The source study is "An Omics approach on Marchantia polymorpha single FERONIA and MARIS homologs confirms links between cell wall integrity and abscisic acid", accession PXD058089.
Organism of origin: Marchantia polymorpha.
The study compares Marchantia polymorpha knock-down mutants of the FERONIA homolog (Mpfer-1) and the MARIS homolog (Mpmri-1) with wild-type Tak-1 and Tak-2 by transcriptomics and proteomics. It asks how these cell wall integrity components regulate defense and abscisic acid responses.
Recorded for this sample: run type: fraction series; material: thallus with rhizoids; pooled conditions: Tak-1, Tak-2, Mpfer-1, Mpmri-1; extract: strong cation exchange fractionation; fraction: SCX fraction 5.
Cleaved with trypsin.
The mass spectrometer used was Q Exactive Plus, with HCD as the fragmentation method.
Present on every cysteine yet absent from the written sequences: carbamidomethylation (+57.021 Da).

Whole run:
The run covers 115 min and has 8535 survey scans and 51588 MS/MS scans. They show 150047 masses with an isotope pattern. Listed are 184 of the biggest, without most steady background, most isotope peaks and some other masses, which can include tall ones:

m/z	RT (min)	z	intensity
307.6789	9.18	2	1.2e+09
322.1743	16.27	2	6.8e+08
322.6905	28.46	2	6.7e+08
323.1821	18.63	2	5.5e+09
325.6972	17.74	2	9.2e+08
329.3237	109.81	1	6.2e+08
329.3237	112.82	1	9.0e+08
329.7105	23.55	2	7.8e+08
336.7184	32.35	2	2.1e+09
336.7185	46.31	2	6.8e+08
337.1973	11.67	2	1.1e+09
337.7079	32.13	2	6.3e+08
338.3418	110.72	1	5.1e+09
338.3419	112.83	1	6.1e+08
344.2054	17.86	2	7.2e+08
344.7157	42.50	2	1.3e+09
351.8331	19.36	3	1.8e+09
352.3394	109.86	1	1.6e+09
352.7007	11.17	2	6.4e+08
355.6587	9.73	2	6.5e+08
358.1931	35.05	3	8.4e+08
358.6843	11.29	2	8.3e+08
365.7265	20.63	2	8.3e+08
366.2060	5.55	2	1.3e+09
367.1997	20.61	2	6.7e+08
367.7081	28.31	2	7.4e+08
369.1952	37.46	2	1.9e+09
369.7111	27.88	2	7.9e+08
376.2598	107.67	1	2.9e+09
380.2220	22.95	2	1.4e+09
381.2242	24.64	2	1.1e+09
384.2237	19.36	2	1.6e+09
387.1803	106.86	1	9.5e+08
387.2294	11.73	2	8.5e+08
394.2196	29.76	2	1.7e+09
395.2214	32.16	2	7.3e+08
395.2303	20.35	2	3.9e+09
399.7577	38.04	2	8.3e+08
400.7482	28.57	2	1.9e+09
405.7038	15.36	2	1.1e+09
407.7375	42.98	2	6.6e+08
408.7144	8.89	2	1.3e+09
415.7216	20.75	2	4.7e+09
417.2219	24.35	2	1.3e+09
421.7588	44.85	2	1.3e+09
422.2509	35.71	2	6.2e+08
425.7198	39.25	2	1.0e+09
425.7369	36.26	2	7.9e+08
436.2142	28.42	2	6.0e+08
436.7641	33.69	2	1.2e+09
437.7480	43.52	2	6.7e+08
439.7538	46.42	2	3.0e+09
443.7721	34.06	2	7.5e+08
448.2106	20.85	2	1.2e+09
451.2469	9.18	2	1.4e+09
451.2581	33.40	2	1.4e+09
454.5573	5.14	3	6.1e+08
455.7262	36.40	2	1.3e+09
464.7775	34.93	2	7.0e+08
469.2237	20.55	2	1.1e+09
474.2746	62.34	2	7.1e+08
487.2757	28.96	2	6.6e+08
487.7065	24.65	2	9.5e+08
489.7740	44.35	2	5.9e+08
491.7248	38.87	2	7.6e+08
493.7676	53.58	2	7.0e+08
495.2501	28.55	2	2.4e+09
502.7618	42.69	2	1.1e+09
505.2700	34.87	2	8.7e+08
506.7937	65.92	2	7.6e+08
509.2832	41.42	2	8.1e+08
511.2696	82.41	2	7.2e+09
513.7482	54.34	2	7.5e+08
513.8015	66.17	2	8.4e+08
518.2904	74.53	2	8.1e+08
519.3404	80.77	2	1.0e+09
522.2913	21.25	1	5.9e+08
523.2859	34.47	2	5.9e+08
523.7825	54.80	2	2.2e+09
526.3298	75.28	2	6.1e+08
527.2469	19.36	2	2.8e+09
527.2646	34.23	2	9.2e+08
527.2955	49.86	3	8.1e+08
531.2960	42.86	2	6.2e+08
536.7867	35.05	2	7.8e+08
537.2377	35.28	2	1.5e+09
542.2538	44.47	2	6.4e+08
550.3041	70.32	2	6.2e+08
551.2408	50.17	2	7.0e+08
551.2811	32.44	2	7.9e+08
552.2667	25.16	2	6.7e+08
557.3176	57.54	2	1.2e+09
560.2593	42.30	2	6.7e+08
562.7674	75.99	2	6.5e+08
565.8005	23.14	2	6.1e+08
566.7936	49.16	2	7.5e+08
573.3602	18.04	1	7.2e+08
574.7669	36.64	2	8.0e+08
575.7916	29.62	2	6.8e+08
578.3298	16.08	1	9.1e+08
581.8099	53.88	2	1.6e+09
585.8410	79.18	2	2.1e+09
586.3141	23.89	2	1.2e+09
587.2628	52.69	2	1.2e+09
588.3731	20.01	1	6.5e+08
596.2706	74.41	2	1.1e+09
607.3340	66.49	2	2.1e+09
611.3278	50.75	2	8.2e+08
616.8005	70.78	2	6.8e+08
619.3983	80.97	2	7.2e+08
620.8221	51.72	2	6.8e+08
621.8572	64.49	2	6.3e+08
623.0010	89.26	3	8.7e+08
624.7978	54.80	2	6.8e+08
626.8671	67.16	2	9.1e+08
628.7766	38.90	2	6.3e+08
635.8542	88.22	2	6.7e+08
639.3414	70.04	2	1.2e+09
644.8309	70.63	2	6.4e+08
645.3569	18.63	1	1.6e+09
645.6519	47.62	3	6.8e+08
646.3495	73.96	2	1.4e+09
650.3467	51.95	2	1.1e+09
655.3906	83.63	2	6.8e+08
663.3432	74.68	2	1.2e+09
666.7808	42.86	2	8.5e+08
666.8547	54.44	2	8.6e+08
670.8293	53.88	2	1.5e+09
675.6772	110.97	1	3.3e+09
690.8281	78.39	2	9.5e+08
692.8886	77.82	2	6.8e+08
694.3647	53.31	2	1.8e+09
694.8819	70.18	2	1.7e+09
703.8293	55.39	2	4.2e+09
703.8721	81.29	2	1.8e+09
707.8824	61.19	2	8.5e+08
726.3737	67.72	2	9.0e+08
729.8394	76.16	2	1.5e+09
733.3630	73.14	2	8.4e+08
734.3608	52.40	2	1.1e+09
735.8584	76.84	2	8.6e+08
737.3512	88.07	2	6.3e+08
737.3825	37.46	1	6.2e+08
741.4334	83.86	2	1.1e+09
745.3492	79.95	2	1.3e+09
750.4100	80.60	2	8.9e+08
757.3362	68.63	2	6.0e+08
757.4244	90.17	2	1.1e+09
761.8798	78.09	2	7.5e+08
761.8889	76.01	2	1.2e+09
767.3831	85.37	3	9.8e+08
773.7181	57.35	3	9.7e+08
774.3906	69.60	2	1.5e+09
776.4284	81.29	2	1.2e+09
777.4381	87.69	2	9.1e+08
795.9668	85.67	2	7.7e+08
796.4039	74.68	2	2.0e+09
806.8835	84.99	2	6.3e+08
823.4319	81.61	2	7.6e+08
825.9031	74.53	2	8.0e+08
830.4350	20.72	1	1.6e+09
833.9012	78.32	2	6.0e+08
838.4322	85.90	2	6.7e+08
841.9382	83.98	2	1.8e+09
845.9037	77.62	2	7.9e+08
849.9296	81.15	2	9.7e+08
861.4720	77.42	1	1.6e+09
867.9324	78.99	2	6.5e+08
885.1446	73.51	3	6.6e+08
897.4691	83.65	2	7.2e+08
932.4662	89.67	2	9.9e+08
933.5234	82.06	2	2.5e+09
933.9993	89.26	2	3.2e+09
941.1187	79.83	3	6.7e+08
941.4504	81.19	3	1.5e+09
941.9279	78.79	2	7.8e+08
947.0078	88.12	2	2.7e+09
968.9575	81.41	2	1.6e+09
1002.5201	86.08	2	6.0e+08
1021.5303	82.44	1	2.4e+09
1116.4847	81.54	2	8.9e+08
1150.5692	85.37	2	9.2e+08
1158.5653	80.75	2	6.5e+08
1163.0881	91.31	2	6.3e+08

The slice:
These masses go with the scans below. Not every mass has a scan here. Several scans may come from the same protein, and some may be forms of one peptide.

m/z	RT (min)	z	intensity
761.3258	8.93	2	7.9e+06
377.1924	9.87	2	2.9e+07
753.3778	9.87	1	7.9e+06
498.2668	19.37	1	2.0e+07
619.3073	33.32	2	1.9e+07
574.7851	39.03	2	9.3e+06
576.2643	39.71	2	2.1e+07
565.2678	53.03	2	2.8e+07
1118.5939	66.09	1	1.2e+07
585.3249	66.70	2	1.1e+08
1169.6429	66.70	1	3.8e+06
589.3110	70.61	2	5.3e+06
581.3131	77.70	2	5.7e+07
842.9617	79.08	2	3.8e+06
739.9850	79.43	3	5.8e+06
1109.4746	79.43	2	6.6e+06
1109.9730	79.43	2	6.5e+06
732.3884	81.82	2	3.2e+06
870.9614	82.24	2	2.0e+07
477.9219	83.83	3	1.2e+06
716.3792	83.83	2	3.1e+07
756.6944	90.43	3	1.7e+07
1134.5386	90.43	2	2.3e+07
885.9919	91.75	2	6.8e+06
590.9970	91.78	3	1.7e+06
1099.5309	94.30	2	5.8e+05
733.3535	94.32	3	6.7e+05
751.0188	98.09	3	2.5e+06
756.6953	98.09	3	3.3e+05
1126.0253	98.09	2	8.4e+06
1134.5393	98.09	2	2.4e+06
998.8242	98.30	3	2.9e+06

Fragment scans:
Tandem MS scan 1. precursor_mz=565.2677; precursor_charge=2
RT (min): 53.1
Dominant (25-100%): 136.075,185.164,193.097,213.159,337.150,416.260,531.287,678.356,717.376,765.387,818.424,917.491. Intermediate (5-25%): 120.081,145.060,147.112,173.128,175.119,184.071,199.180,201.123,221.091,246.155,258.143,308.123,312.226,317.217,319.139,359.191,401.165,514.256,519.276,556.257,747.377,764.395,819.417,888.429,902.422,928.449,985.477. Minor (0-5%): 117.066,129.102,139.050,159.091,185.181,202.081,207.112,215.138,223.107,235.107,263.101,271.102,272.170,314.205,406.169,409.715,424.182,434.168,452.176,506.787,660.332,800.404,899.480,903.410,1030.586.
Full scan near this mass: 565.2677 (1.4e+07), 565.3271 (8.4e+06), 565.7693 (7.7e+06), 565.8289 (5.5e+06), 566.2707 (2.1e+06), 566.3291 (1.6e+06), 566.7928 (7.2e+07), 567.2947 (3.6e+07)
Top hit: GSGYSFN(deam)GIAR
Probability correct: 99%
Other contenders: nothing close
Annotated peaks: a2 (117.066), immonium F (120.081), immonium Y (136.075), b2 (145.060), y1 (175.119), b3-H2O (184.071), int(GY-CO) (193.097), b3 (202.081), int(SF-CO) (207.112), int(GY) (221.091), int(SF) (235.107), y2 (246.155), int(FN(deam)) (263.101), int(SGY) (308.123), y4 (416.260), a5 (424.182), b5-H2O (434.168), b5 (452.176), y5-NH3 (514.256), y5 (531.287), p-H2O(2+) (556.257), y6 (678.356), y7-H2O (747.377), y7 (765.387), y8 (928.449), y9 (985.477)

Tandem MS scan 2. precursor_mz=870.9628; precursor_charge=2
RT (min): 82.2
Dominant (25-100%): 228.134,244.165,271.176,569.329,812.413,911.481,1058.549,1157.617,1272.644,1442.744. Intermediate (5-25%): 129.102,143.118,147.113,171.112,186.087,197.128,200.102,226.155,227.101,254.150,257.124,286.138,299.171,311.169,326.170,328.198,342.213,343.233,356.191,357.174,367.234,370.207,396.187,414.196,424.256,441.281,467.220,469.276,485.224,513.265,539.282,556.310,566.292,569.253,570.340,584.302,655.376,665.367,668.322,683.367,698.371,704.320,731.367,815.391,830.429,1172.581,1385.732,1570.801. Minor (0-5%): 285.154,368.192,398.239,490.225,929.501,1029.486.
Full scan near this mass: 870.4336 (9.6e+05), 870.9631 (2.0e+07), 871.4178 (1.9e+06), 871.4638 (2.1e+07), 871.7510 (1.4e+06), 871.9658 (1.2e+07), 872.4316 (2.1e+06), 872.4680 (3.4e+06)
Top hit: VAGAGLDVFVNEPEVPK
Probability correct: 99%
Other contenders: nothing close
Annotated peaks: y1-H2O (129.102), a2 (143.118), y1 (147.113), b2 (171.112), int(GAG) (186.087), int(VP) (197.128), int(AGA) (200.102), y2-H2O (226.155), int(EP) (227.101), b3 (228.134), y2 (244.165), int(AGAG) (257.124), a4 (271.176), int(GLD) (286.138), b4 (299.171), int(PEV) (326.170), a5 (328.198), y3 (343.233), b5 (356.191), int(AGLD) (357.174), a6 (441.281), b6 (469.276), int(FVNE) (490.225), a7 (556.310), b7-H2O (566.292), y5 (569.329), b7 (584.302), a8 (655.376), b8 (683.367), y6 (698.371), y7 (812.413), y8 (911.481), b10 (929.501), y9 (1058.549), y10 (1157.617), b12 (1172.581), y11 (1272.644), y12 (1385.732), y13 (1442.744), y15 (1570.801)

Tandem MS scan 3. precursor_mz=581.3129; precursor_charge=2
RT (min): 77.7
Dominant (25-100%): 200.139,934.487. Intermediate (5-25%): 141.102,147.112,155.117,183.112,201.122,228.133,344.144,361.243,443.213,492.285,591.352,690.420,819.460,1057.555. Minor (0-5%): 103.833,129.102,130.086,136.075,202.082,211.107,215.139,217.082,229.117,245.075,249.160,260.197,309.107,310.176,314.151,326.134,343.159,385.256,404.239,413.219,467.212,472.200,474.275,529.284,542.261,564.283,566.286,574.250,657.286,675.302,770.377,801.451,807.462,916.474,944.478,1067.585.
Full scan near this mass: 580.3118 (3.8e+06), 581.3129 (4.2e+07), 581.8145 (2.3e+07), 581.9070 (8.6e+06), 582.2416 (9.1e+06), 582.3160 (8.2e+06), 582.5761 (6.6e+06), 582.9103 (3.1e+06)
Top hit: NIDEVVMTLK
Probability correct: 99%
Other contenders: nothing close
Annotated peaks: y1-H2O (129.102), y1-NH3 (130.086), y1 (147.112), a2 (200.139), int(ID-CO) (201.122), b2-NH3 (211.107), int(TL) (215.139), int(DE-CO) (217.082), b2 (228.133), int(ID) (229.117), int(DE) (245.075), y2 (260.197), b3-NH3 (326.134), b3 (343.159), int(DEV) (344.144), y3 (361.243), int(DEVV) (443.213), b4 (472.200), y4-H2O (474.275), y4 (492.285), y5 (591.352), y6 (690.420), y7-H2O (801.451), y7 (819.460), y8-H2O (916.474), y8 (934.487)

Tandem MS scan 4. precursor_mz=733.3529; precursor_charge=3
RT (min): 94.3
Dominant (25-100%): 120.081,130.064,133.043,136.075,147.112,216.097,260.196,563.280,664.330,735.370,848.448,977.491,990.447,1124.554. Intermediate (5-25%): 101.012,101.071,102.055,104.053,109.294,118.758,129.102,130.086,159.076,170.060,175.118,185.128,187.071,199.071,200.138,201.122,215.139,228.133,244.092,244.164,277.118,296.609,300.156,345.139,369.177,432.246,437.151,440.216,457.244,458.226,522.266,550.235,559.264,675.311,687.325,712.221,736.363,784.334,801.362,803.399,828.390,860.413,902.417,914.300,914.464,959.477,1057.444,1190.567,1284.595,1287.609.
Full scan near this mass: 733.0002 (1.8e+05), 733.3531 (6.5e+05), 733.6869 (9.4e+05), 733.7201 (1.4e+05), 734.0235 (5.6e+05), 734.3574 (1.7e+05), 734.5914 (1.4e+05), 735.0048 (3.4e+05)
Top hit: TNETLQNLCFELATMGDLK
Probability correct: 98%
Other contenders: nothing close
Annotated peaks: immonium Q (101.071), immonium E (102.055), immonium M (104.053), immonium F (120.081), y1-H2O (129.102), y1-NH3 (130.086), immonium C(cam) (133.043), y1 (147.112), int(LA) (185.128), b2-NH3 (199.071), int(NL-CO) (200.138), int(TL) (215.139), b2 (216.097), int(NL) (228.133), int(NE) (244.092), y2 (260.196), int(FE) (277.118), b3 (345.139), y4 (432.246), b5 (559.264), y5 (563.280), y6 (664.330), b6 (687.325), y7 (735.370), b7-NH3 (784.334), b7 (801.362), y8 (848.448), b8 (914.464), y9-H2O (959.477), y9 (977.491), b9-NH3 (1057.444), y10 (1124.554), y11 (1284.595)

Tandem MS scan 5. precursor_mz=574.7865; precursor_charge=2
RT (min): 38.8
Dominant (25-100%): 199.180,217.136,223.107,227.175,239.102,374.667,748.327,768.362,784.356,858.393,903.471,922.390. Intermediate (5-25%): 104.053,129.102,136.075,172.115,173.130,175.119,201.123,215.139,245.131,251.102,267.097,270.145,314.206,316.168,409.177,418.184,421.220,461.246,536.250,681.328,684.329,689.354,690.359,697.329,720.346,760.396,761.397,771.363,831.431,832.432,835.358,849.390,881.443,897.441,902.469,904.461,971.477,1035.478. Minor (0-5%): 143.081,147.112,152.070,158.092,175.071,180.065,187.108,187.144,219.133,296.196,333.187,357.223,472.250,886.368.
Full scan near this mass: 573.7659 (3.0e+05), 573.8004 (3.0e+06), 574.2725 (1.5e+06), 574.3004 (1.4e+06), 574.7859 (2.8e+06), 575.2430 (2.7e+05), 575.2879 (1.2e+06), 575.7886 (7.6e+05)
Top hit: ILSSPDDVM(ox)R
Probability correct: 99%
Other contenders: nothing close
Annotated peaks: immonium M (104.053), y1-NH3 (158.092), y1 (175.119), a2 (199.180), b2 (227.175), b3-H2O (296.196), b3 (314.206), y3-CH4SO (357.223), y6(2+) (374.667), y7-H2O(2+) (409.177), y7(2+) (418.184), y3 (421.220), y4-CH4SO (472.250), y4 (536.250), y6-CH4SO (684.329), y6 (748.327), y7-CH4SO (771.363), y7 (835.358), y8-CH4SO (858.393), y8 (922.390), y9-CH4SO (971.477), y9 (1035.478)

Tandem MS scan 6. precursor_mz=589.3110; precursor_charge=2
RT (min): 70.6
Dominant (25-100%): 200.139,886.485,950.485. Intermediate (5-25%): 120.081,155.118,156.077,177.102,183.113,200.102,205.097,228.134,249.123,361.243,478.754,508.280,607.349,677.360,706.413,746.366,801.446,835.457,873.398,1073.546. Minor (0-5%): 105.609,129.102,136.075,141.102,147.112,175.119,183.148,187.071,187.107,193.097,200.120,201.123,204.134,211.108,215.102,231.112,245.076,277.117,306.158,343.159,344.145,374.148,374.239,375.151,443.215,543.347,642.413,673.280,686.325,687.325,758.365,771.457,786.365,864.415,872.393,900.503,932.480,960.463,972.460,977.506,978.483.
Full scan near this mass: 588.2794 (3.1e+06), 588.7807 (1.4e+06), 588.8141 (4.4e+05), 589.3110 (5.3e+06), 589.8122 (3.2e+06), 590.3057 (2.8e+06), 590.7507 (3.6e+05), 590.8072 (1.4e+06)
Against scan 3, the neutral mass is about 16.00 Da heavier. Shared peaks include that scan's b2, b3, y1 and y3. Moved by the same mass: scan 3's y4 to 508.280, y5 to 607.349, y6 to 706.413, y7 to 835.457, y8 to 950.485.
Top hit: NIDEVVM(ox)TLK
Probability correct: 99%
Other contenders: nothing close
Annotated peaks: y1-H2O (129.102), y1 (147.112), a2 (200.139), b2-NH3 (211.108), b2 (228.134), int(DE) (245.076), b3 (343.159), int(DEV) (344.145), y3 (361.243), int(DEVV) (443.215), y4 (508.280), y5-CH4SO (543.347), y5 (607.349), y6-CH4SO (642.413), y6 (706.413), y7-CH4SO (771.457), y7 (835.457), y8-CH4SO (886.485), y8-H2O (932.480), y8 (950.485)

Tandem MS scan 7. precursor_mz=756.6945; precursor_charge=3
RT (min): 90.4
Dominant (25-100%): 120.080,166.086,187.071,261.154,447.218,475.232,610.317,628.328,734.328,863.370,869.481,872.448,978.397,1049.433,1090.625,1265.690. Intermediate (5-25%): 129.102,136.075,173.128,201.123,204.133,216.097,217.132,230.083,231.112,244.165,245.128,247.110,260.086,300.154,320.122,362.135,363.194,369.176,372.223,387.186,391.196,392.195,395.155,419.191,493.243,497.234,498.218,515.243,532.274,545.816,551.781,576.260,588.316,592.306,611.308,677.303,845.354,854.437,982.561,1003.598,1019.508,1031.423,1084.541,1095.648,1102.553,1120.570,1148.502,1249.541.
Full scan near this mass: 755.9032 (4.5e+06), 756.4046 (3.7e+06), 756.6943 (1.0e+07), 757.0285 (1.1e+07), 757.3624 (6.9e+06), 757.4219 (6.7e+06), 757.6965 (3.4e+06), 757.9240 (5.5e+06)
Top hit: QSLGELPFFTVADEGTEGEGGK
Probability correct: 99%
Other contenders: nothing close
Annotated peaks: immonium F (120.080), y1-H2O (129.102), int(SL-CO) (173.128), int(GE) (187.071), int(SL) (201.123), y2 (204.133), b2 (216.097), int(PF-CO) (217.132), int(PF) (245.128), y3 (261.154), int(LGE) (300.154), b4-NH3 (369.176), int(SLGE) (387.186), int(PFF) (392.195), y5 (447.218), int(PFFT) (493.243), b5-H2O (497.234), b5-NH3 (498.218), b5 (515.243), y6 (576.260), int(PFFTV) (592.306), b6-H2O (610.317), b6 (628.328), y7 (677.303), y8 (734.328), y9-H2O (845.354), b8-H2O (854.437), y9 (863.370), b8 (872.448), y10 (978.397), b9 (1019.508), y11-H2O (1031.423), y11 (1049.433), b10-H2O (1102.553), b10 (1120.570), y12 (1148.502), y13 (1249.541)
Further peaks fit a co-eluting peptide: DFGVLIPDQGIALR/2 at m/z 757.42, with b3 (320.122), b4 (419.191), b5 (532.274), y8 (869.481), y9 (982.561), y10 (1095.648)

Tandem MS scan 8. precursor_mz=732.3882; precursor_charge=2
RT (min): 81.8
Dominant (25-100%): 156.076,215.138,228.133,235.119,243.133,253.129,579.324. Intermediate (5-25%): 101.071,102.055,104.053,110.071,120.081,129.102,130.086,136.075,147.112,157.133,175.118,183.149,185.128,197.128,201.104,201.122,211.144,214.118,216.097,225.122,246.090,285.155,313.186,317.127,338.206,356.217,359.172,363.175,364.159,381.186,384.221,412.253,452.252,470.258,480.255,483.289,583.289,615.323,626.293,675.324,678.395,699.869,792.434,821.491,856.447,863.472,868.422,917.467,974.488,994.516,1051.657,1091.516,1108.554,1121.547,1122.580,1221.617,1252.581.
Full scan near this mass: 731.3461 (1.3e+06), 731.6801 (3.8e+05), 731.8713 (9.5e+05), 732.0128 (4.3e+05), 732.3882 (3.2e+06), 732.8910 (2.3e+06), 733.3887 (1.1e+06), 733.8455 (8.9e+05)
Top hit: ELLNMANVVVQPH
Probability correct: 99%
Other contenders: nothing close
Annotated peaks: immonium Q (101.071), a1 (102.055), immonium M (104.053), immonium H (110.071), y1 (156.076), int(NV) (214.118), a2 (215.138), b2-H2O (225.122), int(LN) (228.133), y2-H2O (235.119), b2 (243.133), int(NM) (246.090), y2 (253.129), int(ANV) (285.155), int(NVV) (313.186), int(NMA) (317.127), b3-H2O (338.206), b3 (356.217), int(LNM) (359.172), y3-H2O (363.175), y3-NH3 (364.159), y3 (381.186), int(ANVV) (384.221), int(NVVV) (412.253), b4-H2O (452.252), b4 (470.258), y4 (480.255), y5 (579.324), b5-H2O (583.289), y6 (678.395), y7 (792.434), y8 (863.472), b8-NH3 (868.422), y9 (994.516), y10 (1108.554)

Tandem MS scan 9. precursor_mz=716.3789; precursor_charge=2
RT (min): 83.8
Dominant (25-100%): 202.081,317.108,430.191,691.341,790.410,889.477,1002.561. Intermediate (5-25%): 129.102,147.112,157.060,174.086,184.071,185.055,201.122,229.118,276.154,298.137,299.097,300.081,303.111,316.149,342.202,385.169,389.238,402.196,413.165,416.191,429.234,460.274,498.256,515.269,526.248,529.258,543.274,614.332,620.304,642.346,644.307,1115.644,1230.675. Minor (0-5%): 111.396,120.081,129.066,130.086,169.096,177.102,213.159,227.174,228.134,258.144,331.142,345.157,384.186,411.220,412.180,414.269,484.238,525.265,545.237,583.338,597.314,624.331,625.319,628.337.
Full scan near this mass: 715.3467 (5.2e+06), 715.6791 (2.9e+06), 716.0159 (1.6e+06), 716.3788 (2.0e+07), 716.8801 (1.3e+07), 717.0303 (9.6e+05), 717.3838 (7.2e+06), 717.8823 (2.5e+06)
Top hit: NSDILVVACALEK
Probability correct: 99%
Other contenders: nothing close
Annotated peaks: y1-H2O (129.102), y1-NH3 (130.086), y1 (147.112), a2 (174.086), b2-H2O (184.071), b2-NH3 (185.055), int(DI-CO) (201.122), b2 (202.081), int(LV) (213.159), int(IL) (227.174), int(DI) (229.118), y2-H2O (258.144), y2 (276.154), int(SDI-H2O) (298.137), b3-H2O (299.097), b3-NH3 (300.081), int(ACA) (303.111), int(SDI) (316.149), b3 (317.108), int(VAC) (331.142), int(DIL) (342.202), int(CAL) (345.157), y3 (389.238), a4 (402.196), b4-H2O (412.180), b4-NH3 (413.165), int(SDIL) (429.234), b4 (430.191), y4 (460.274), b5-H2O (525.265), b5-NH3 (526.248), b5 (543.274), y5 (620.304), b6-H2O (624.331), b6-NH3 (625.319), b6 (642.346), y6 (691.341), y7 (790.410), y8 (889.477), y9 (1002.561), y10 (1115.644), y11 (1230.675)

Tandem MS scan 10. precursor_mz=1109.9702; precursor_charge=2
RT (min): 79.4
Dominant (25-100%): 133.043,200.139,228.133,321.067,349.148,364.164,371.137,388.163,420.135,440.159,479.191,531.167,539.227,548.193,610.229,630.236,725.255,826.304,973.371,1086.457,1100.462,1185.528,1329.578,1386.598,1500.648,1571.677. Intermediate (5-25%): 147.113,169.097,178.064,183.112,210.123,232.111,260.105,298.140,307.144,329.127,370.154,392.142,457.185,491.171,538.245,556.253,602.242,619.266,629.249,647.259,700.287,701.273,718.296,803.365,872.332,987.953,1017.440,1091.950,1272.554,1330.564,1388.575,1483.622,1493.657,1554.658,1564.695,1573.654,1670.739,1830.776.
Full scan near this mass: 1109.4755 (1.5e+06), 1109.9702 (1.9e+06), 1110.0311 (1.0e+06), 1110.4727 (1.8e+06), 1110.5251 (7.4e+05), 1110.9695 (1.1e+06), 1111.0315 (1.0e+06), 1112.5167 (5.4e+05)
Top hit: QVCCVANGGSVLFTDMDGCK isolated at M+1
Probability correct: 99%
Other contenders: nothing close
Annotated peaks: immonium C(cam) (133.043), y1 (147.113), a2 (200.139), b2-H2O (210.123), b2 (228.133), int(VC-CO) (232.111), int(VC) (260.105), y2 (307.144), int(CC) (321.067), y3 (364.164), b3-H2O (370.154), b3-NH3 (371.137), b3 (388.163), int(VCC) (420.135), y4 (479.191), int(CCVA) (491.171), b4-NH3 (531.167), b4 (548.193), y5 (610.229), a5 (619.266), b5-H2O (629.249), b5-NH3 (630.236), b5 (647.259), b6-H2O (700.287), b6-NH3 (701.273), b6 (718.296), y6 (725.255), y7 (826.304), b8-NH3 (872.332), y8 (973.371), y9 (1086.457), p-H2O(2+) (1100.462), y10 (1185.528), y11 (1272.554), y12 (1329.578), y13 (1386.598), y14-NH3 (1483.622), y14 (1500.648), y15-NH3 (1554.658), y15 (1571.677), y16 (1670.739), y17 (1830.776)

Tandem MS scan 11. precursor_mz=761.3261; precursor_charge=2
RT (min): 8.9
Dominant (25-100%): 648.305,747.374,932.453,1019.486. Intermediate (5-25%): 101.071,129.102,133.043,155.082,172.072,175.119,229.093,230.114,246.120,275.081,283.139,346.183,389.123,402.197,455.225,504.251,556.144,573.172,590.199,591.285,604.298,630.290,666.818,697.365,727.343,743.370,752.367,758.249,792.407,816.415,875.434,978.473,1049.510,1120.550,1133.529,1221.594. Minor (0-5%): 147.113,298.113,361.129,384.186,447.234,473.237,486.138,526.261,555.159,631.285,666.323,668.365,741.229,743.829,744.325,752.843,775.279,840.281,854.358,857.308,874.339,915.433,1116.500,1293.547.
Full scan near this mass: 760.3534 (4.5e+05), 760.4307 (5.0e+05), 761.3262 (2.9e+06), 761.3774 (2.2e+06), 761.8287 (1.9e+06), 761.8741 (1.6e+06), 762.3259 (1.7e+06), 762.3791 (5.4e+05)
Top hit: NGGCNSGQVGSGTGNR
Probability correct: 99%
Other contenders: nothing close
Annotated peaks: immonium Q (101.071), immonium C(cam) (133.043), b2 (172.072), y1 (175.119), b3 (229.093), int(CN) (275.081), y3 (346.183), a4 (361.129), b4 (389.123), y4 (447.234), b5-NH3 (486.138), y5 (504.251), b6-NH3 (573.172), b6 (590.199), y6 (591.285), y7-H2O (630.290), y7-NH3 (631.285), y7 (648.305), y8 (747.374), b8-NH3 (758.249), b8 (775.279), b9 (874.339), y9 (875.434), y10-NH3 (915.433), y10 (932.453), y11 (1019.486), y12-NH3 (1116.500), y12 (1133.529)
Further peaks fit a co-eluting peptide: ATQTAAGETSEEAKK/2 at m/z 761.38, with y1 (147.113), b4 (402.197), b5 (473.237), y7 (792.407), y9 (978.473), y10 (1049.510), y11 (1120.550), y12 (1221.594)

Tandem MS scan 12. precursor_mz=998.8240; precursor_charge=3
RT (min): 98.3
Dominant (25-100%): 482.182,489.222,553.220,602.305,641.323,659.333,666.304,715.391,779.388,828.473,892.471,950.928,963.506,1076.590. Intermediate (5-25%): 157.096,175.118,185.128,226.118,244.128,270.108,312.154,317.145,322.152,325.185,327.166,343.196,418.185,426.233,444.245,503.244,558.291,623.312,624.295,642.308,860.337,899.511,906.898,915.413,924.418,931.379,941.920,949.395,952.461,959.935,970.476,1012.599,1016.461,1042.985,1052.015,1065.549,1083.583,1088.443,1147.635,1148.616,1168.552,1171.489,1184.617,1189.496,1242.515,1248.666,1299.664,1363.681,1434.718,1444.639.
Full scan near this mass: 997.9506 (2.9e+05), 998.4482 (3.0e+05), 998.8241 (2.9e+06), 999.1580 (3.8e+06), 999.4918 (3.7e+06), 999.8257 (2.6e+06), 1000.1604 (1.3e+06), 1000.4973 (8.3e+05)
Top hit: GVSVTNTPDVLTDCTADTALALLLACM(ox)R
Probability correct: 99%
Other contenders: nothing close
Annotated peaks: b2 (157.096), y1 (175.118), int(AL) (185.128), b3-H2O (226.118), b3 (244.128), int(PDV) (312.154), int(TNT) (317.145), y2 (322.152), b4-H2O (325.185), b4 (343.196), y3-CH4SO (418.185), b5-H2O (426.233), b5 (444.245), y3 (482.182), y4-CH4SO (489.222), y4 (553.220), b6 (558.291), y5-CH4SO (602.305), b7-H2O (641.323), b7-NH3 (642.308), b7 (659.333), y5 (666.304), y6-CH4SO (715.391), y6 (779.388), y7-CH4SO (828.473), y7 (892.471), y8-CH4SO (899.511), b10-H2O (952.461), y8 (963.506), b10 (970.476), y9-CH4SO (1012.599), b11-H2O (1065.549), y9 (1076.590), y10 (1147.635), y21(2+) (1168.552), b12 (1184.617), y11 (1248.666), y12 (1363.681), y13 (1434.718)

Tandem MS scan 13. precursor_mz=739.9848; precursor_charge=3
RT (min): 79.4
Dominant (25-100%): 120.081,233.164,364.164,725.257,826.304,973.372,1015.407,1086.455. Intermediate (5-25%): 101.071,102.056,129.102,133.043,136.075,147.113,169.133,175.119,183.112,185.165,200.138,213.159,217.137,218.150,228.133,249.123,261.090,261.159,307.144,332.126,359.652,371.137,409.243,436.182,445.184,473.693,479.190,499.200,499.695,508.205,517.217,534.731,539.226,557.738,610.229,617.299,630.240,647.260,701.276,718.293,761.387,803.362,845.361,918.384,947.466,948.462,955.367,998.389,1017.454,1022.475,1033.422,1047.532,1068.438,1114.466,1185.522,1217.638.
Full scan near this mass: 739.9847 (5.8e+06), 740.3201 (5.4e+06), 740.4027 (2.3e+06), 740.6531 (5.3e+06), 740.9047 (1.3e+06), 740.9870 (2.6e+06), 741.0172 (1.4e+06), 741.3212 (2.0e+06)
Top hit: QVCCVANGGSVLFTDMDGCK
Probability correct: 99%
Other contenders: nothing close
Annotated peaks: a1 (101.071), immonium F (120.081), y1-H2O (129.102), immonium C(cam) (133.043), y1 (147.113), int(VL-CO) (185.165), a2 (200.138), int(VL) (213.159), b2 (228.133), int(LF-CO) (233.164), int(FT) (249.123), int(LF) (261.159), y2 (307.144), y3 (364.164), b3-NH3 (371.137), int(CVAN) (445.184), y4 (479.190), y9-H2O(2+) (534.731), y5 (610.229), b5-NH3 (630.240), b5 (647.260), b6-NH3 (701.276), b6 (718.293), y6 (725.257), y7 (826.304), y8-H2O (955.367), y8 (973.372), b10-H2O (1015.407), b10 (1033.422), y9-H2O (1068.438), y9 (1086.455), b11-H2O (1114.466), y10 (1185.522)
Further peaks fit a co-eluting peptide: LMPEAIASM(ox)EIVDGEGGPGSSR/3 at m/z 740.35, with y1 (175.119), y7 (617.299), y9 (803.362), y10 (918.384), y11 (1017.454)

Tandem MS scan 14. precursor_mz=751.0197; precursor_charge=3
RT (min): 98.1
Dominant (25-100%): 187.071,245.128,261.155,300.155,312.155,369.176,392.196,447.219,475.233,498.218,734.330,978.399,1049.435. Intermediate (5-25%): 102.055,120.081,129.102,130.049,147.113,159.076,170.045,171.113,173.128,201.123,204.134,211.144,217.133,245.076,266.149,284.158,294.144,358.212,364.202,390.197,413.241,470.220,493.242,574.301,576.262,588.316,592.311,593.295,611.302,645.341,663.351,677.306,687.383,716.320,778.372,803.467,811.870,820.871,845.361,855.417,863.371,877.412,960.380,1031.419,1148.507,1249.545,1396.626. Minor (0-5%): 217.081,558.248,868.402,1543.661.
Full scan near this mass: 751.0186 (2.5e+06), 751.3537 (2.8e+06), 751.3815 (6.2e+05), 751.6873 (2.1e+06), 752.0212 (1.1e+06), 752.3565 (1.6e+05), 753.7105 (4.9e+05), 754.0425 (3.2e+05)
Against scan 7, the neutral mass is about 17.02 Da lighter. The peaks in common include that scan's y6, y7, y8, y9, y10, y11, y12 and y13. Moved by the same mass: that scan's b5 to 498.218, b6 to 611.302, b8 to 855.417.
Top hit: (pyro)-QSLGELPFFTVADEGTEGEGGK
Probability correct: 99%
Other contenders: nothing close
Annotated peaks: immonium E (102.055), immonium F (120.081), y1-H2O (129.102), y1 (147.113), int(GT) (159.076), int(LG) (171.113), int(SL-CO) (173.128), int(GE) (187.071), int(SL) (201.123), y2 (204.134), int(LP) (211.144), int(DE-CO) (217.081), int(PF-CO) (217.133), int(DE) (245.076), int(PF) (245.128), y3 (261.155), a3 (284.158), b3-H2O (294.144), int(LGE) (300.155), b3 (312.155), int(LPF) (358.212), b4 (369.176), y4 (390.197), int(PFF) (392.196), int(LGEL) (413.241), y5 (447.219), a5 (470.220), int(PFFT) (493.242), b5 (498.218), y6-H2O (558.248), y6 (576.262), int(PFFTV) (592.311), b6-H2O (593.295), b6 (611.302), int(PFFTVA) (663.351), y7 (677.306), y8-H2O (716.320), y8 (734.330), y16-H2O(2+) (811.870), y16(2+) (820.871), y9-H2O (845.361), b8 (855.417), y9 (863.371), y17-H2O(2+) (868.402), y17(2+) (877.412), y10-H2O (960.380), y10 (978.399), y11-H2O (1031.419), y11 (1049.435), y12 (1148.507), y13 (1249.545), y14 (1396.626)

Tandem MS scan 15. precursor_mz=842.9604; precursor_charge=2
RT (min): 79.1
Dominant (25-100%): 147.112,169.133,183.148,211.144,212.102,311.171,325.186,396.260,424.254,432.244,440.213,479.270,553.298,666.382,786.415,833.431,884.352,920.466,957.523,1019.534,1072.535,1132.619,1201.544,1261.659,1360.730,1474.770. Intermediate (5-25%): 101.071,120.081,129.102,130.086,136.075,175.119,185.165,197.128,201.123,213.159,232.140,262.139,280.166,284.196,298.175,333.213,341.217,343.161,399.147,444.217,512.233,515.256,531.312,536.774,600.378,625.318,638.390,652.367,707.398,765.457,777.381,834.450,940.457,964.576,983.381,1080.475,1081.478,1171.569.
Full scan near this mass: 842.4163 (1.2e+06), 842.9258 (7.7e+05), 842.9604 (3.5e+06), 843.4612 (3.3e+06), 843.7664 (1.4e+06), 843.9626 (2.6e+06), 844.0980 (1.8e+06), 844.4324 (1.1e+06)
Top hit: LPNVEIVSSNTVGLDK
Probability correct: 99%
Other contenders: nothing close
Annotated peaks: y1-H2O (129.102), y1-NH3 (130.086), y1 (147.112), a2 (183.148), int(IV-CO) (185.165), int(TV) (201.123), b2 (211.144), int(PN) (212.102), int(IV) (213.159), y2 (262.139), int(PNV) (311.171), b3 (325.186), int(NVE) (343.161), a4 (396.260), b4 (424.254), y4 (432.244), int(PNVE) (440.213), y5 (531.312), b5 (553.298), a6 (638.390), int(PNVEIV) (652.367), b6 (666.382), y15(2+) (786.415), y8 (833.431), p-NH3(2+) (834.450), y9 (920.466), y10 (1019.534), y11 (1132.619), y12 (1261.659), y13 (1360.730), y14 (1474.770)

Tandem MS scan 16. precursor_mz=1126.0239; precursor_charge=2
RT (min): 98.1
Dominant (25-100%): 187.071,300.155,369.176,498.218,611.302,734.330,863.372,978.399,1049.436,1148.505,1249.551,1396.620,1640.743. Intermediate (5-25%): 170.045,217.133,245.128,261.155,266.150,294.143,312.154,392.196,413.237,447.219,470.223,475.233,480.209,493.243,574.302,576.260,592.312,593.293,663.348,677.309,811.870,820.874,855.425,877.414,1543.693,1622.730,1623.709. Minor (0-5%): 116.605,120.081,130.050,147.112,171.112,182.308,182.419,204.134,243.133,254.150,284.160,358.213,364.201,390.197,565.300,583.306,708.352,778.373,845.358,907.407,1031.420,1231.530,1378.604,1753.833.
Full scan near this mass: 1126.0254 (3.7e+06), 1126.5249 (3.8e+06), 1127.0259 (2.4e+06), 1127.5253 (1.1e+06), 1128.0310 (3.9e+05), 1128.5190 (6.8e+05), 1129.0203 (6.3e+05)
Same neutral mass as scan 14, in a different charge state and at about the same time. Recurring here: scan 14's y9, y10, y11, y12, y13, y14, y16(2+) and y17(2+).
Top hit: (pyro)-QSLGELPFFTVADEGTEGEGGK
Probability correct: 99%
Other contenders: nothing close
Annotated peaks: immonium F (120.081), y1 (147.112), int(LG) (171.112), int(GE) (187.071), y2 (204.134), int(PF-CO) (217.133), int(EL) (243.133), int(PF) (245.128), y3 (261.155), a3 (284.160), b3-H2O (294.143), int(LGE) (300.155), b3 (312.154), int(LPF) (358.213), b4 (369.176), y4 (390.197), int(PFF) (392.196), int(LGEL) (413.237), y5 (447.219), a5 (470.223), b5-H2O (480.209), int(PFFT) (493.243), b5 (498.218), y6 (576.260), a6 (583.306), int(PFFTV) (592.312), b6-H2O (593.293), b6 (611.302), int(PFFTVA) (663.348), y7 (677.309), b7 (708.352), y8 (734.330), y16-H2O(2+) (811.870), y16(2+) (820.874), y9-H2O (845.358), b8 (855.425), y9 (863.372), y17(2+) (877.414), y10 (978.399), y11-H2O (1031.420), y11 (1049.436), y12 (1148.505), y13-H2O (1231.530), y13 (1249.551), y14-H2O (1378.604), y14 (1396.620), y15 (1543.693), y16-H2O (1622.730), y16-NH3 (1623.709), y16 (1640.743), y17 (1753.833)

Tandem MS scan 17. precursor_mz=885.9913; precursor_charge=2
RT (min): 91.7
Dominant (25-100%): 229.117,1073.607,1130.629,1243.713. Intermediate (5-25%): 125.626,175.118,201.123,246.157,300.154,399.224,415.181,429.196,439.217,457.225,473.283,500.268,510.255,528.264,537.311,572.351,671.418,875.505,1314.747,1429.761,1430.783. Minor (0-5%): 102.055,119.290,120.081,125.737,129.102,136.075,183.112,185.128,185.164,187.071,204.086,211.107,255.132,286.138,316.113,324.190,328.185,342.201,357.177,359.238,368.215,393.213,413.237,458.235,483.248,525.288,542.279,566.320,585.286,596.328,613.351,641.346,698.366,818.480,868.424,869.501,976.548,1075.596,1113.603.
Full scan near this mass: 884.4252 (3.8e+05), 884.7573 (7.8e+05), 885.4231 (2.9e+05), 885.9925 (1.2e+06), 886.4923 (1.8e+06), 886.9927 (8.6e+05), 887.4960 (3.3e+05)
Top hit: EVLDALGPTGFVVNIAR
Probability correct: 99%
Other contenders: nothing close
Annotated peaks: a1 (102.055), immonium F (120.081), y1 (175.118), int(AL) (185.128), int(DA) (187.071), a2 (201.123), b2-H2O (211.107), b2 (229.117), y2 (246.157), int(LDA) (300.154), b3-H2O (324.190), int(VLD) (328.185), b3 (342.201), int(DALG) (357.177), y3 (359.238), int(VLDA) (399.224), int(LDAL) (413.237), b4-H2O (439.217), b4 (457.225), y4 (473.283), a5 (500.268), b5-H2O (510.255), b5 (528.264), y10(2+) (537.311), y5 (572.351), y12-H2O(2+) (613.351), b6 (641.346), y6 (671.418), b7 (698.366), y7 (818.480), y8 (875.505), y9 (976.548), y10 (1073.607), y11-NH3 (1113.603), y11 (1130.629), y12 (1243.713), y13 (1314.747), y14 (1429.761)

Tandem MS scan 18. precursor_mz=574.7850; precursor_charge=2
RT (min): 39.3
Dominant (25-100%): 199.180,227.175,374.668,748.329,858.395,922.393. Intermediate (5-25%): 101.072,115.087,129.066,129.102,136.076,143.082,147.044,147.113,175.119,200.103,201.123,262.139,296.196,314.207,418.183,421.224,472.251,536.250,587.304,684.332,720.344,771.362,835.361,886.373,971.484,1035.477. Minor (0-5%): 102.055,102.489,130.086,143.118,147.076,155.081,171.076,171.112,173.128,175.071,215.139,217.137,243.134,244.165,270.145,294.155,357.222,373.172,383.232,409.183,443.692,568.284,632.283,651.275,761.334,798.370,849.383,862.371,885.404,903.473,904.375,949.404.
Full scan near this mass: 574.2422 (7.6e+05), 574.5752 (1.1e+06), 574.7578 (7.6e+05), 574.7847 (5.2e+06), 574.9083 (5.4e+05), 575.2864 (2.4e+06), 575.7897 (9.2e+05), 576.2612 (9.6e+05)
Same precursor as scan 5. The peaks in common include that scan's y3, y4, y6, y6(2+), y7, y7(2+), y8 and y9.
Top hit: ILSSPDDVM(ox)R
Probability correct: 99%
Other contenders: nothing close
Annotated peaks: int(SS-CO) (147.076), int(LS-CO) (173.128), int(SS) (175.071), y1 (175.119), a2 (199.180), int(LS) (201.123), b2 (227.175), b3-H2O (296.196), b3 (314.207), y3-CH4SO (357.222), y6(2+) (374.668), b4-H2O (383.232), y7-H2O(2+) (409.183), y7(2+) (418.183), y3 (421.224), y4-CH4SO (472.251), y4 (536.250), y5 (651.275), y6-CH4SO (684.332), y6 (748.329), y7-CH4SO (771.362), y7 (835.361), y8-CH4SO (858.395), y8-H2O (904.375), y8 (922.393), y9-CH4SO (971.484), y9 (1035.477)

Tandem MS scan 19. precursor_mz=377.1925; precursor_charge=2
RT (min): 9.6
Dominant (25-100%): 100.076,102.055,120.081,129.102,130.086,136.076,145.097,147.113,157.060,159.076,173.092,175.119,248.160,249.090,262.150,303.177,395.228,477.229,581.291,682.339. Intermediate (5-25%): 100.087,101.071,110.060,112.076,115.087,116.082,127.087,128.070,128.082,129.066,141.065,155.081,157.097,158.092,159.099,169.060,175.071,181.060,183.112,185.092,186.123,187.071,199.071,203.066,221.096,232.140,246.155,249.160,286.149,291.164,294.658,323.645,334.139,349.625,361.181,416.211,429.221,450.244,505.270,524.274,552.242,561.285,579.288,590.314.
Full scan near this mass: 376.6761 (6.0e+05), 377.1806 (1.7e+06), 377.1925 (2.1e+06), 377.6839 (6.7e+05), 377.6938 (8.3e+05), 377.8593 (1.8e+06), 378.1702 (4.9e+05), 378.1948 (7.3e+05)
Top hit: ATGEFTK
Probability correct: 99%
Other contenders: nothing close
Annotated peaks: immonium E (102.055), immonium F (120.081), y1-H2O (129.102), y1-NH3 (130.086), a2 (145.097), y1 (147.113), b2-H2O (155.081), b2 (173.092), y2 (248.160), int(GEF) (334.139), y3 (395.228), y4 (524.274), y5 (581.291), y6 (682.339)

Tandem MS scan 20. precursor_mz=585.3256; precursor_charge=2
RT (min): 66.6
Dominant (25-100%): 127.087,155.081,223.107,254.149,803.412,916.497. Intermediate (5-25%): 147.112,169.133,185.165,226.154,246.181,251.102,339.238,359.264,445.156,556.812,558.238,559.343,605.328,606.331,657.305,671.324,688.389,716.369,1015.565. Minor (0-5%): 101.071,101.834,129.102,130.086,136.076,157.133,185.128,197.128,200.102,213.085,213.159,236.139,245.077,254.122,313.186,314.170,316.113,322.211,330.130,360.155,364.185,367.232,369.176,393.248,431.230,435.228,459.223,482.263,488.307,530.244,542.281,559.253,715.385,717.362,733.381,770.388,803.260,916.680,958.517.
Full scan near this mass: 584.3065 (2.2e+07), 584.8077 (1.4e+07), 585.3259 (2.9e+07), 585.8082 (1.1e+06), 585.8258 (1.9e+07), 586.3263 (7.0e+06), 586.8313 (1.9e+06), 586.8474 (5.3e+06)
Top hit: GPVIDEAELVK
Probability correct: 99%
Other contenders: nothing close
Annotated peaks: a2 (127.087), y1-H2O (129.102), y1-NH3 (130.086), y1 (147.112), b2 (155.081), int(PV-CO) (169.133), int(VI-CO) (185.165), int(PV) (197.128), int(VI) (213.159), a3 (226.154), b3-H2O (236.139), int(DE) (245.077), y2 (246.181), b3 (254.149), int(AEL) (314.170), int(DEA) (316.113), int(EAE) (330.130), a4 (339.238), y3 (359.264), b4 (367.232), int(DEAE) (445.156), b5 (482.263), y4 (488.307), y10(2+) (556.812), y5 (559.343), y6 (688.389), y7 (803.412), y8 (916.497), y9 (1015.565)

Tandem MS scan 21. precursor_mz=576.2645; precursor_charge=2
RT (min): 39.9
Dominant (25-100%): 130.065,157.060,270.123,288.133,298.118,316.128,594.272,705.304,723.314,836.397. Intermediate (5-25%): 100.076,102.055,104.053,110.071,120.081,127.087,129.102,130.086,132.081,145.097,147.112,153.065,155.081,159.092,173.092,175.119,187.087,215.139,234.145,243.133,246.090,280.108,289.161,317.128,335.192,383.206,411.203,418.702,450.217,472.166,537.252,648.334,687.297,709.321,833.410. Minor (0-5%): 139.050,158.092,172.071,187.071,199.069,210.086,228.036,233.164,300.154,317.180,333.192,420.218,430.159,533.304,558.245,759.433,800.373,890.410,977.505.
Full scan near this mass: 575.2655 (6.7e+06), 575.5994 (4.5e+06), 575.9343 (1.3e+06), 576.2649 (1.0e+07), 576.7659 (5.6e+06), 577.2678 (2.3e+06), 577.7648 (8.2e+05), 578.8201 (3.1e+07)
Top hit: EWLEGSDTSK
Probability correct: 99%
Other contenders: nothing close
Annotated peaks: a1 (102.055), y1-H2O (129.102), y1-NH3 (130.086), y1 (147.112), immonium W (159.092), int(EG) (187.071), int(LE-CO) (215.139), y2 (234.145), int(LE) (243.133), a2 (288.133), b2-H2O (298.118), int(LEG) (300.154), b2 (316.128), y3-H2O (317.180), y3 (335.192), b3-H2O (411.203), y8(2+) (418.702), y4 (450.217), y5 (537.252), y6 (594.272), y7-H2O (705.304), y7 (723.314), y8 (836.397)

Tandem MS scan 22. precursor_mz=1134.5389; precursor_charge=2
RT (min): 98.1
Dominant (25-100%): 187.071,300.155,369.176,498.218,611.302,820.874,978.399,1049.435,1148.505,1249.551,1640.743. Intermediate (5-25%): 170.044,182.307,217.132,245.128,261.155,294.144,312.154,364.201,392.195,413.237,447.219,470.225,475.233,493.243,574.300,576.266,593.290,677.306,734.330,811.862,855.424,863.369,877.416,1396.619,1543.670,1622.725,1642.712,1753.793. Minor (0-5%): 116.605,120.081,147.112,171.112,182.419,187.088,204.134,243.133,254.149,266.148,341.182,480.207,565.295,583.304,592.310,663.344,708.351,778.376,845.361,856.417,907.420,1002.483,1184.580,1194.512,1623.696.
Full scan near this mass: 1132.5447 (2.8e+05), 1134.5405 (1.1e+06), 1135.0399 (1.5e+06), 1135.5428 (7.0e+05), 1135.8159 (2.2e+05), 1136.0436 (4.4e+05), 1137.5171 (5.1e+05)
The same neutral mass as scan 7, at another charge, but 8 min later. Recurring here: that scan's y6, y7, y8, y9, y10, y11, y12 and y13.
Top hit: QSLGELPFFTVADEGTEGEGGK
Probability correct: 99%
Other contenders: nothing close
Annotated peaks: immonium F (120.081), y1 (147.112), int(LG) (171.112), int(GE) (187.071), y2 (204.134), int(PF-CO) (217.132), int(EL) (243.133), int(PF) (245.128), y3 (261.155), int(LGE) (300.155), b3-NH3 (312.154), b4-NH3 (369.176), int(PFF) (392.195), int(LGEL) (413.237), y5 (447.219), int(PFFT) (493.243), b5-NH3 (498.218), y6 (576.266), int(PFFTV) (592.310), b6-NH3 (611.302), int(PFFTVA) (663.344), y7 (677.306), b7-NH3 (708.351), y8 (734.330), y16-H2O(2+) (811.862), y16(2+) (820.874), y9-H2O (845.361), b8-NH3 (855.424), y9 (863.369), y17(2+) (877.416), y10 (978.399), b9-NH3 (1002.483), y11 (1049.435), y12 (1148.505), y13 (1249.551), y14 (1396.619), y16-H2O (1622.725), y16 (1640.743)

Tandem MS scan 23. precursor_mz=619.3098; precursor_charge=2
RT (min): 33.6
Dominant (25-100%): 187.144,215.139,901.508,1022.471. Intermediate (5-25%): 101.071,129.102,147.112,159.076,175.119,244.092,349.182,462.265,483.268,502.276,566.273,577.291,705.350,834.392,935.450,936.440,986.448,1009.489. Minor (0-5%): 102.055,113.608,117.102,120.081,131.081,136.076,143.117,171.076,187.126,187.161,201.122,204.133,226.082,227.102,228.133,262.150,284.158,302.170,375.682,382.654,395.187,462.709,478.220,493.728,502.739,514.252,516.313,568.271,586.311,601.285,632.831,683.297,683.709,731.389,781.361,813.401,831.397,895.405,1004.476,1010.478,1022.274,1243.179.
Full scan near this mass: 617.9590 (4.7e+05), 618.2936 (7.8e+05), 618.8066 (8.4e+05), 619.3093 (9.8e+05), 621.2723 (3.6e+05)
Top hit: TLSTEQDLSSR isolated at M+1
Probability correct: 99%
Other contenders: nothing close
Annotated peaks: immonium Q (101.071), immonium E (102.055), y1 (175.119), a2 (187.144), int(LS) (201.122), b2 (215.139), int(QD) (244.092), y2 (262.150), b3-H2O (284.158), b3 (302.170), y3 (349.182), y4 (462.265), y9-H2O(2+) (502.739), b5-H2O (514.252), y5 (577.291), y6 (705.350), y7 (834.392), y9 (1022.471)

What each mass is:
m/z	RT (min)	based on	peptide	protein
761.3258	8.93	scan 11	NGGCNSGQVGSGTGNR	Uncharacterized protein (A0A176VS71)
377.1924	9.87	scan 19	ATGEFTK	Coatomer subunit beta (A0A176VSJ2)
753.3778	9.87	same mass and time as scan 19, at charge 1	ATGEFTK	Coatomer subunit beta (A0A176VSJ2)
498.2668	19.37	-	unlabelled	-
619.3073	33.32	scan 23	TLSTEQDLSSR isolated at M+1	Coatomer subunit beta (A0A176VSJ2)
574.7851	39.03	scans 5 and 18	ILSSPDDVM(ox)R	Coatomer subunit beta (A0A176VSJ2)
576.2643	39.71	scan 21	EWLEGSDTSK	Coatomer subunit beta (A0A176VSJ2)
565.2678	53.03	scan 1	GSGYSFN(deam)GIAR	Uncharacterized protein (A0A176VS71)
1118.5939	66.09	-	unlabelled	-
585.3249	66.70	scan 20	GPVIDEAELVK	D-isomer specific 2-hydroxyacid dehydrogenase NAD-binding domain-containing protein (A0A176W5Q6)
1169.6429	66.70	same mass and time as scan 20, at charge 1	GPVIDEAELVK	D-isomer specific 2-hydroxyacid dehydrogenase NAD-binding domain-containing protein (A0A176W5Q6)
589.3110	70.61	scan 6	NIDEVVM(ox)TLK	Coatomer subunit beta (A0A176VSJ2)
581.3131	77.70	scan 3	NIDEVVMTLK	Coatomer subunit beta (A0A176VSJ2)
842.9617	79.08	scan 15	LPNVEIVSSNTVGLDK	D-isomer specific 2-hydroxyacid dehydrogenase NAD-binding domain-containing protein (A0A176W5Q6)
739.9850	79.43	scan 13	QVCCVANGGSVLFTDMDGCK	Uncharacterized protein (A0A176VS71)
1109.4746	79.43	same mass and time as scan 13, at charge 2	QVCCVANGGSVLFTDMDGCK	Uncharacterized protein (A0A176VS71)
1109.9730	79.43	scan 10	QVCCVANGGSVLFTDMDGCK isolated at M+1	Uncharacterized protein (A0A176VS71)
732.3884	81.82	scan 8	ELLNMANVVVQPH	D-isomer specific 2-hydroxyacid dehydrogenase NAD-binding domain-containing protein (A0A176W5Q6)
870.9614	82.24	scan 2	VAGAGLDVFVNEPEVPK	D-isomer specific 2-hydroxyacid dehydrogenase NAD-binding domain-containing protein (A0A176W5Q6)
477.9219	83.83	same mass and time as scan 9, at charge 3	NSDILVVACALEK	D-isomer specific 2-hydroxyacid dehydrogenase NAD-binding domain-containing protein (A0A176W5Q6)
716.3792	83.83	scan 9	NSDILVVACALEK	D-isomer specific 2-hydroxyacid dehydrogenase NAD-binding domain-containing protein (A0A176W5Q6)
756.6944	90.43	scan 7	QSLGELPFFTVADEGTEGEGGK	Coatomer subunit beta (A0A176VSJ2)
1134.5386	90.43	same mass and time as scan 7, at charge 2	QSLGELPFFTVADEGTEGEGGK	Coatomer subunit beta (A0A176VSJ2)
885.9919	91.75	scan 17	EVLDALGPTGFVVNIAR	D-isomer specific 2-hydroxyacid dehydrogenase NAD-binding domain-containing protein (A0A176W5Q6)
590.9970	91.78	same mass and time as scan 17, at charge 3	EVLDALGPTGFVVNIAR	D-isomer specific 2-hydroxyacid dehydrogenase NAD-binding domain-containing protein (A0A176W5Q6)
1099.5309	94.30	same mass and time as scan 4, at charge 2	TNETLQNLCFELATMGDLK	Coatomer subunit beta (A0A176VSJ2)
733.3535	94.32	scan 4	TNETLQNLCFELATMGDLK	Coatomer subunit beta (A0A176VSJ2)
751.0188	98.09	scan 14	(pyro)-QSLGELPFFTVADEGTEGEGGK	Coatomer subunit beta (A0A176VSJ2)
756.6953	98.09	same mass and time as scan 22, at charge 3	QSLGELPFFTVADEGTEGEGGK	Coatomer subunit beta (A0A176VSJ2)
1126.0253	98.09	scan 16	(pyro)-QSLGELPFFTVADEGTEGEGGK	Coatomer subunit beta (A0A176VSJ2)
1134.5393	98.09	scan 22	QSLGELPFFTVADEGTEGEGGK	Coatomer subunit beta (A0A176VSJ2)
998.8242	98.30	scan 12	GVSVTNTPDVLTDCTADTALALLLACM(ox)R	D-isomer specific 2-hydroxyacid dehydrogenase NAD-binding domain-containing protein (A0A176W5Q6)

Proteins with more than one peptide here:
- Scans 1, 10, 11 and 13: 3 peptides of Uncharacterized protein (AXG93_2193s1000, A0A176VS71). These scans cover residues 62-92 and 99-114 of its 211 residues.
- Scans 2, 8, 9, 12, 15, 17 and 20: 7 peptides of D-isomer specific 2-hydroxyacid dehydrogenase NAD-binding domain-containing protein (AXG93_2490s1580, A0A176W5Q6). These scans cover residues 103-118, 128-155, 271-283, 292-319 and 326-355 of its 388 residues.
- Scans 3, 4, 5, 6, 7, 14, 16, 18, 19, 21, 22 and 23: 7 peptides of Coatomer subunit beta (AXG93_369s1130, A0A176VSJ2). These scans cover residues 24-33, 178-188, 348-357, 476-497, 630-639, 707-713 and 757-775 of its 953 residues.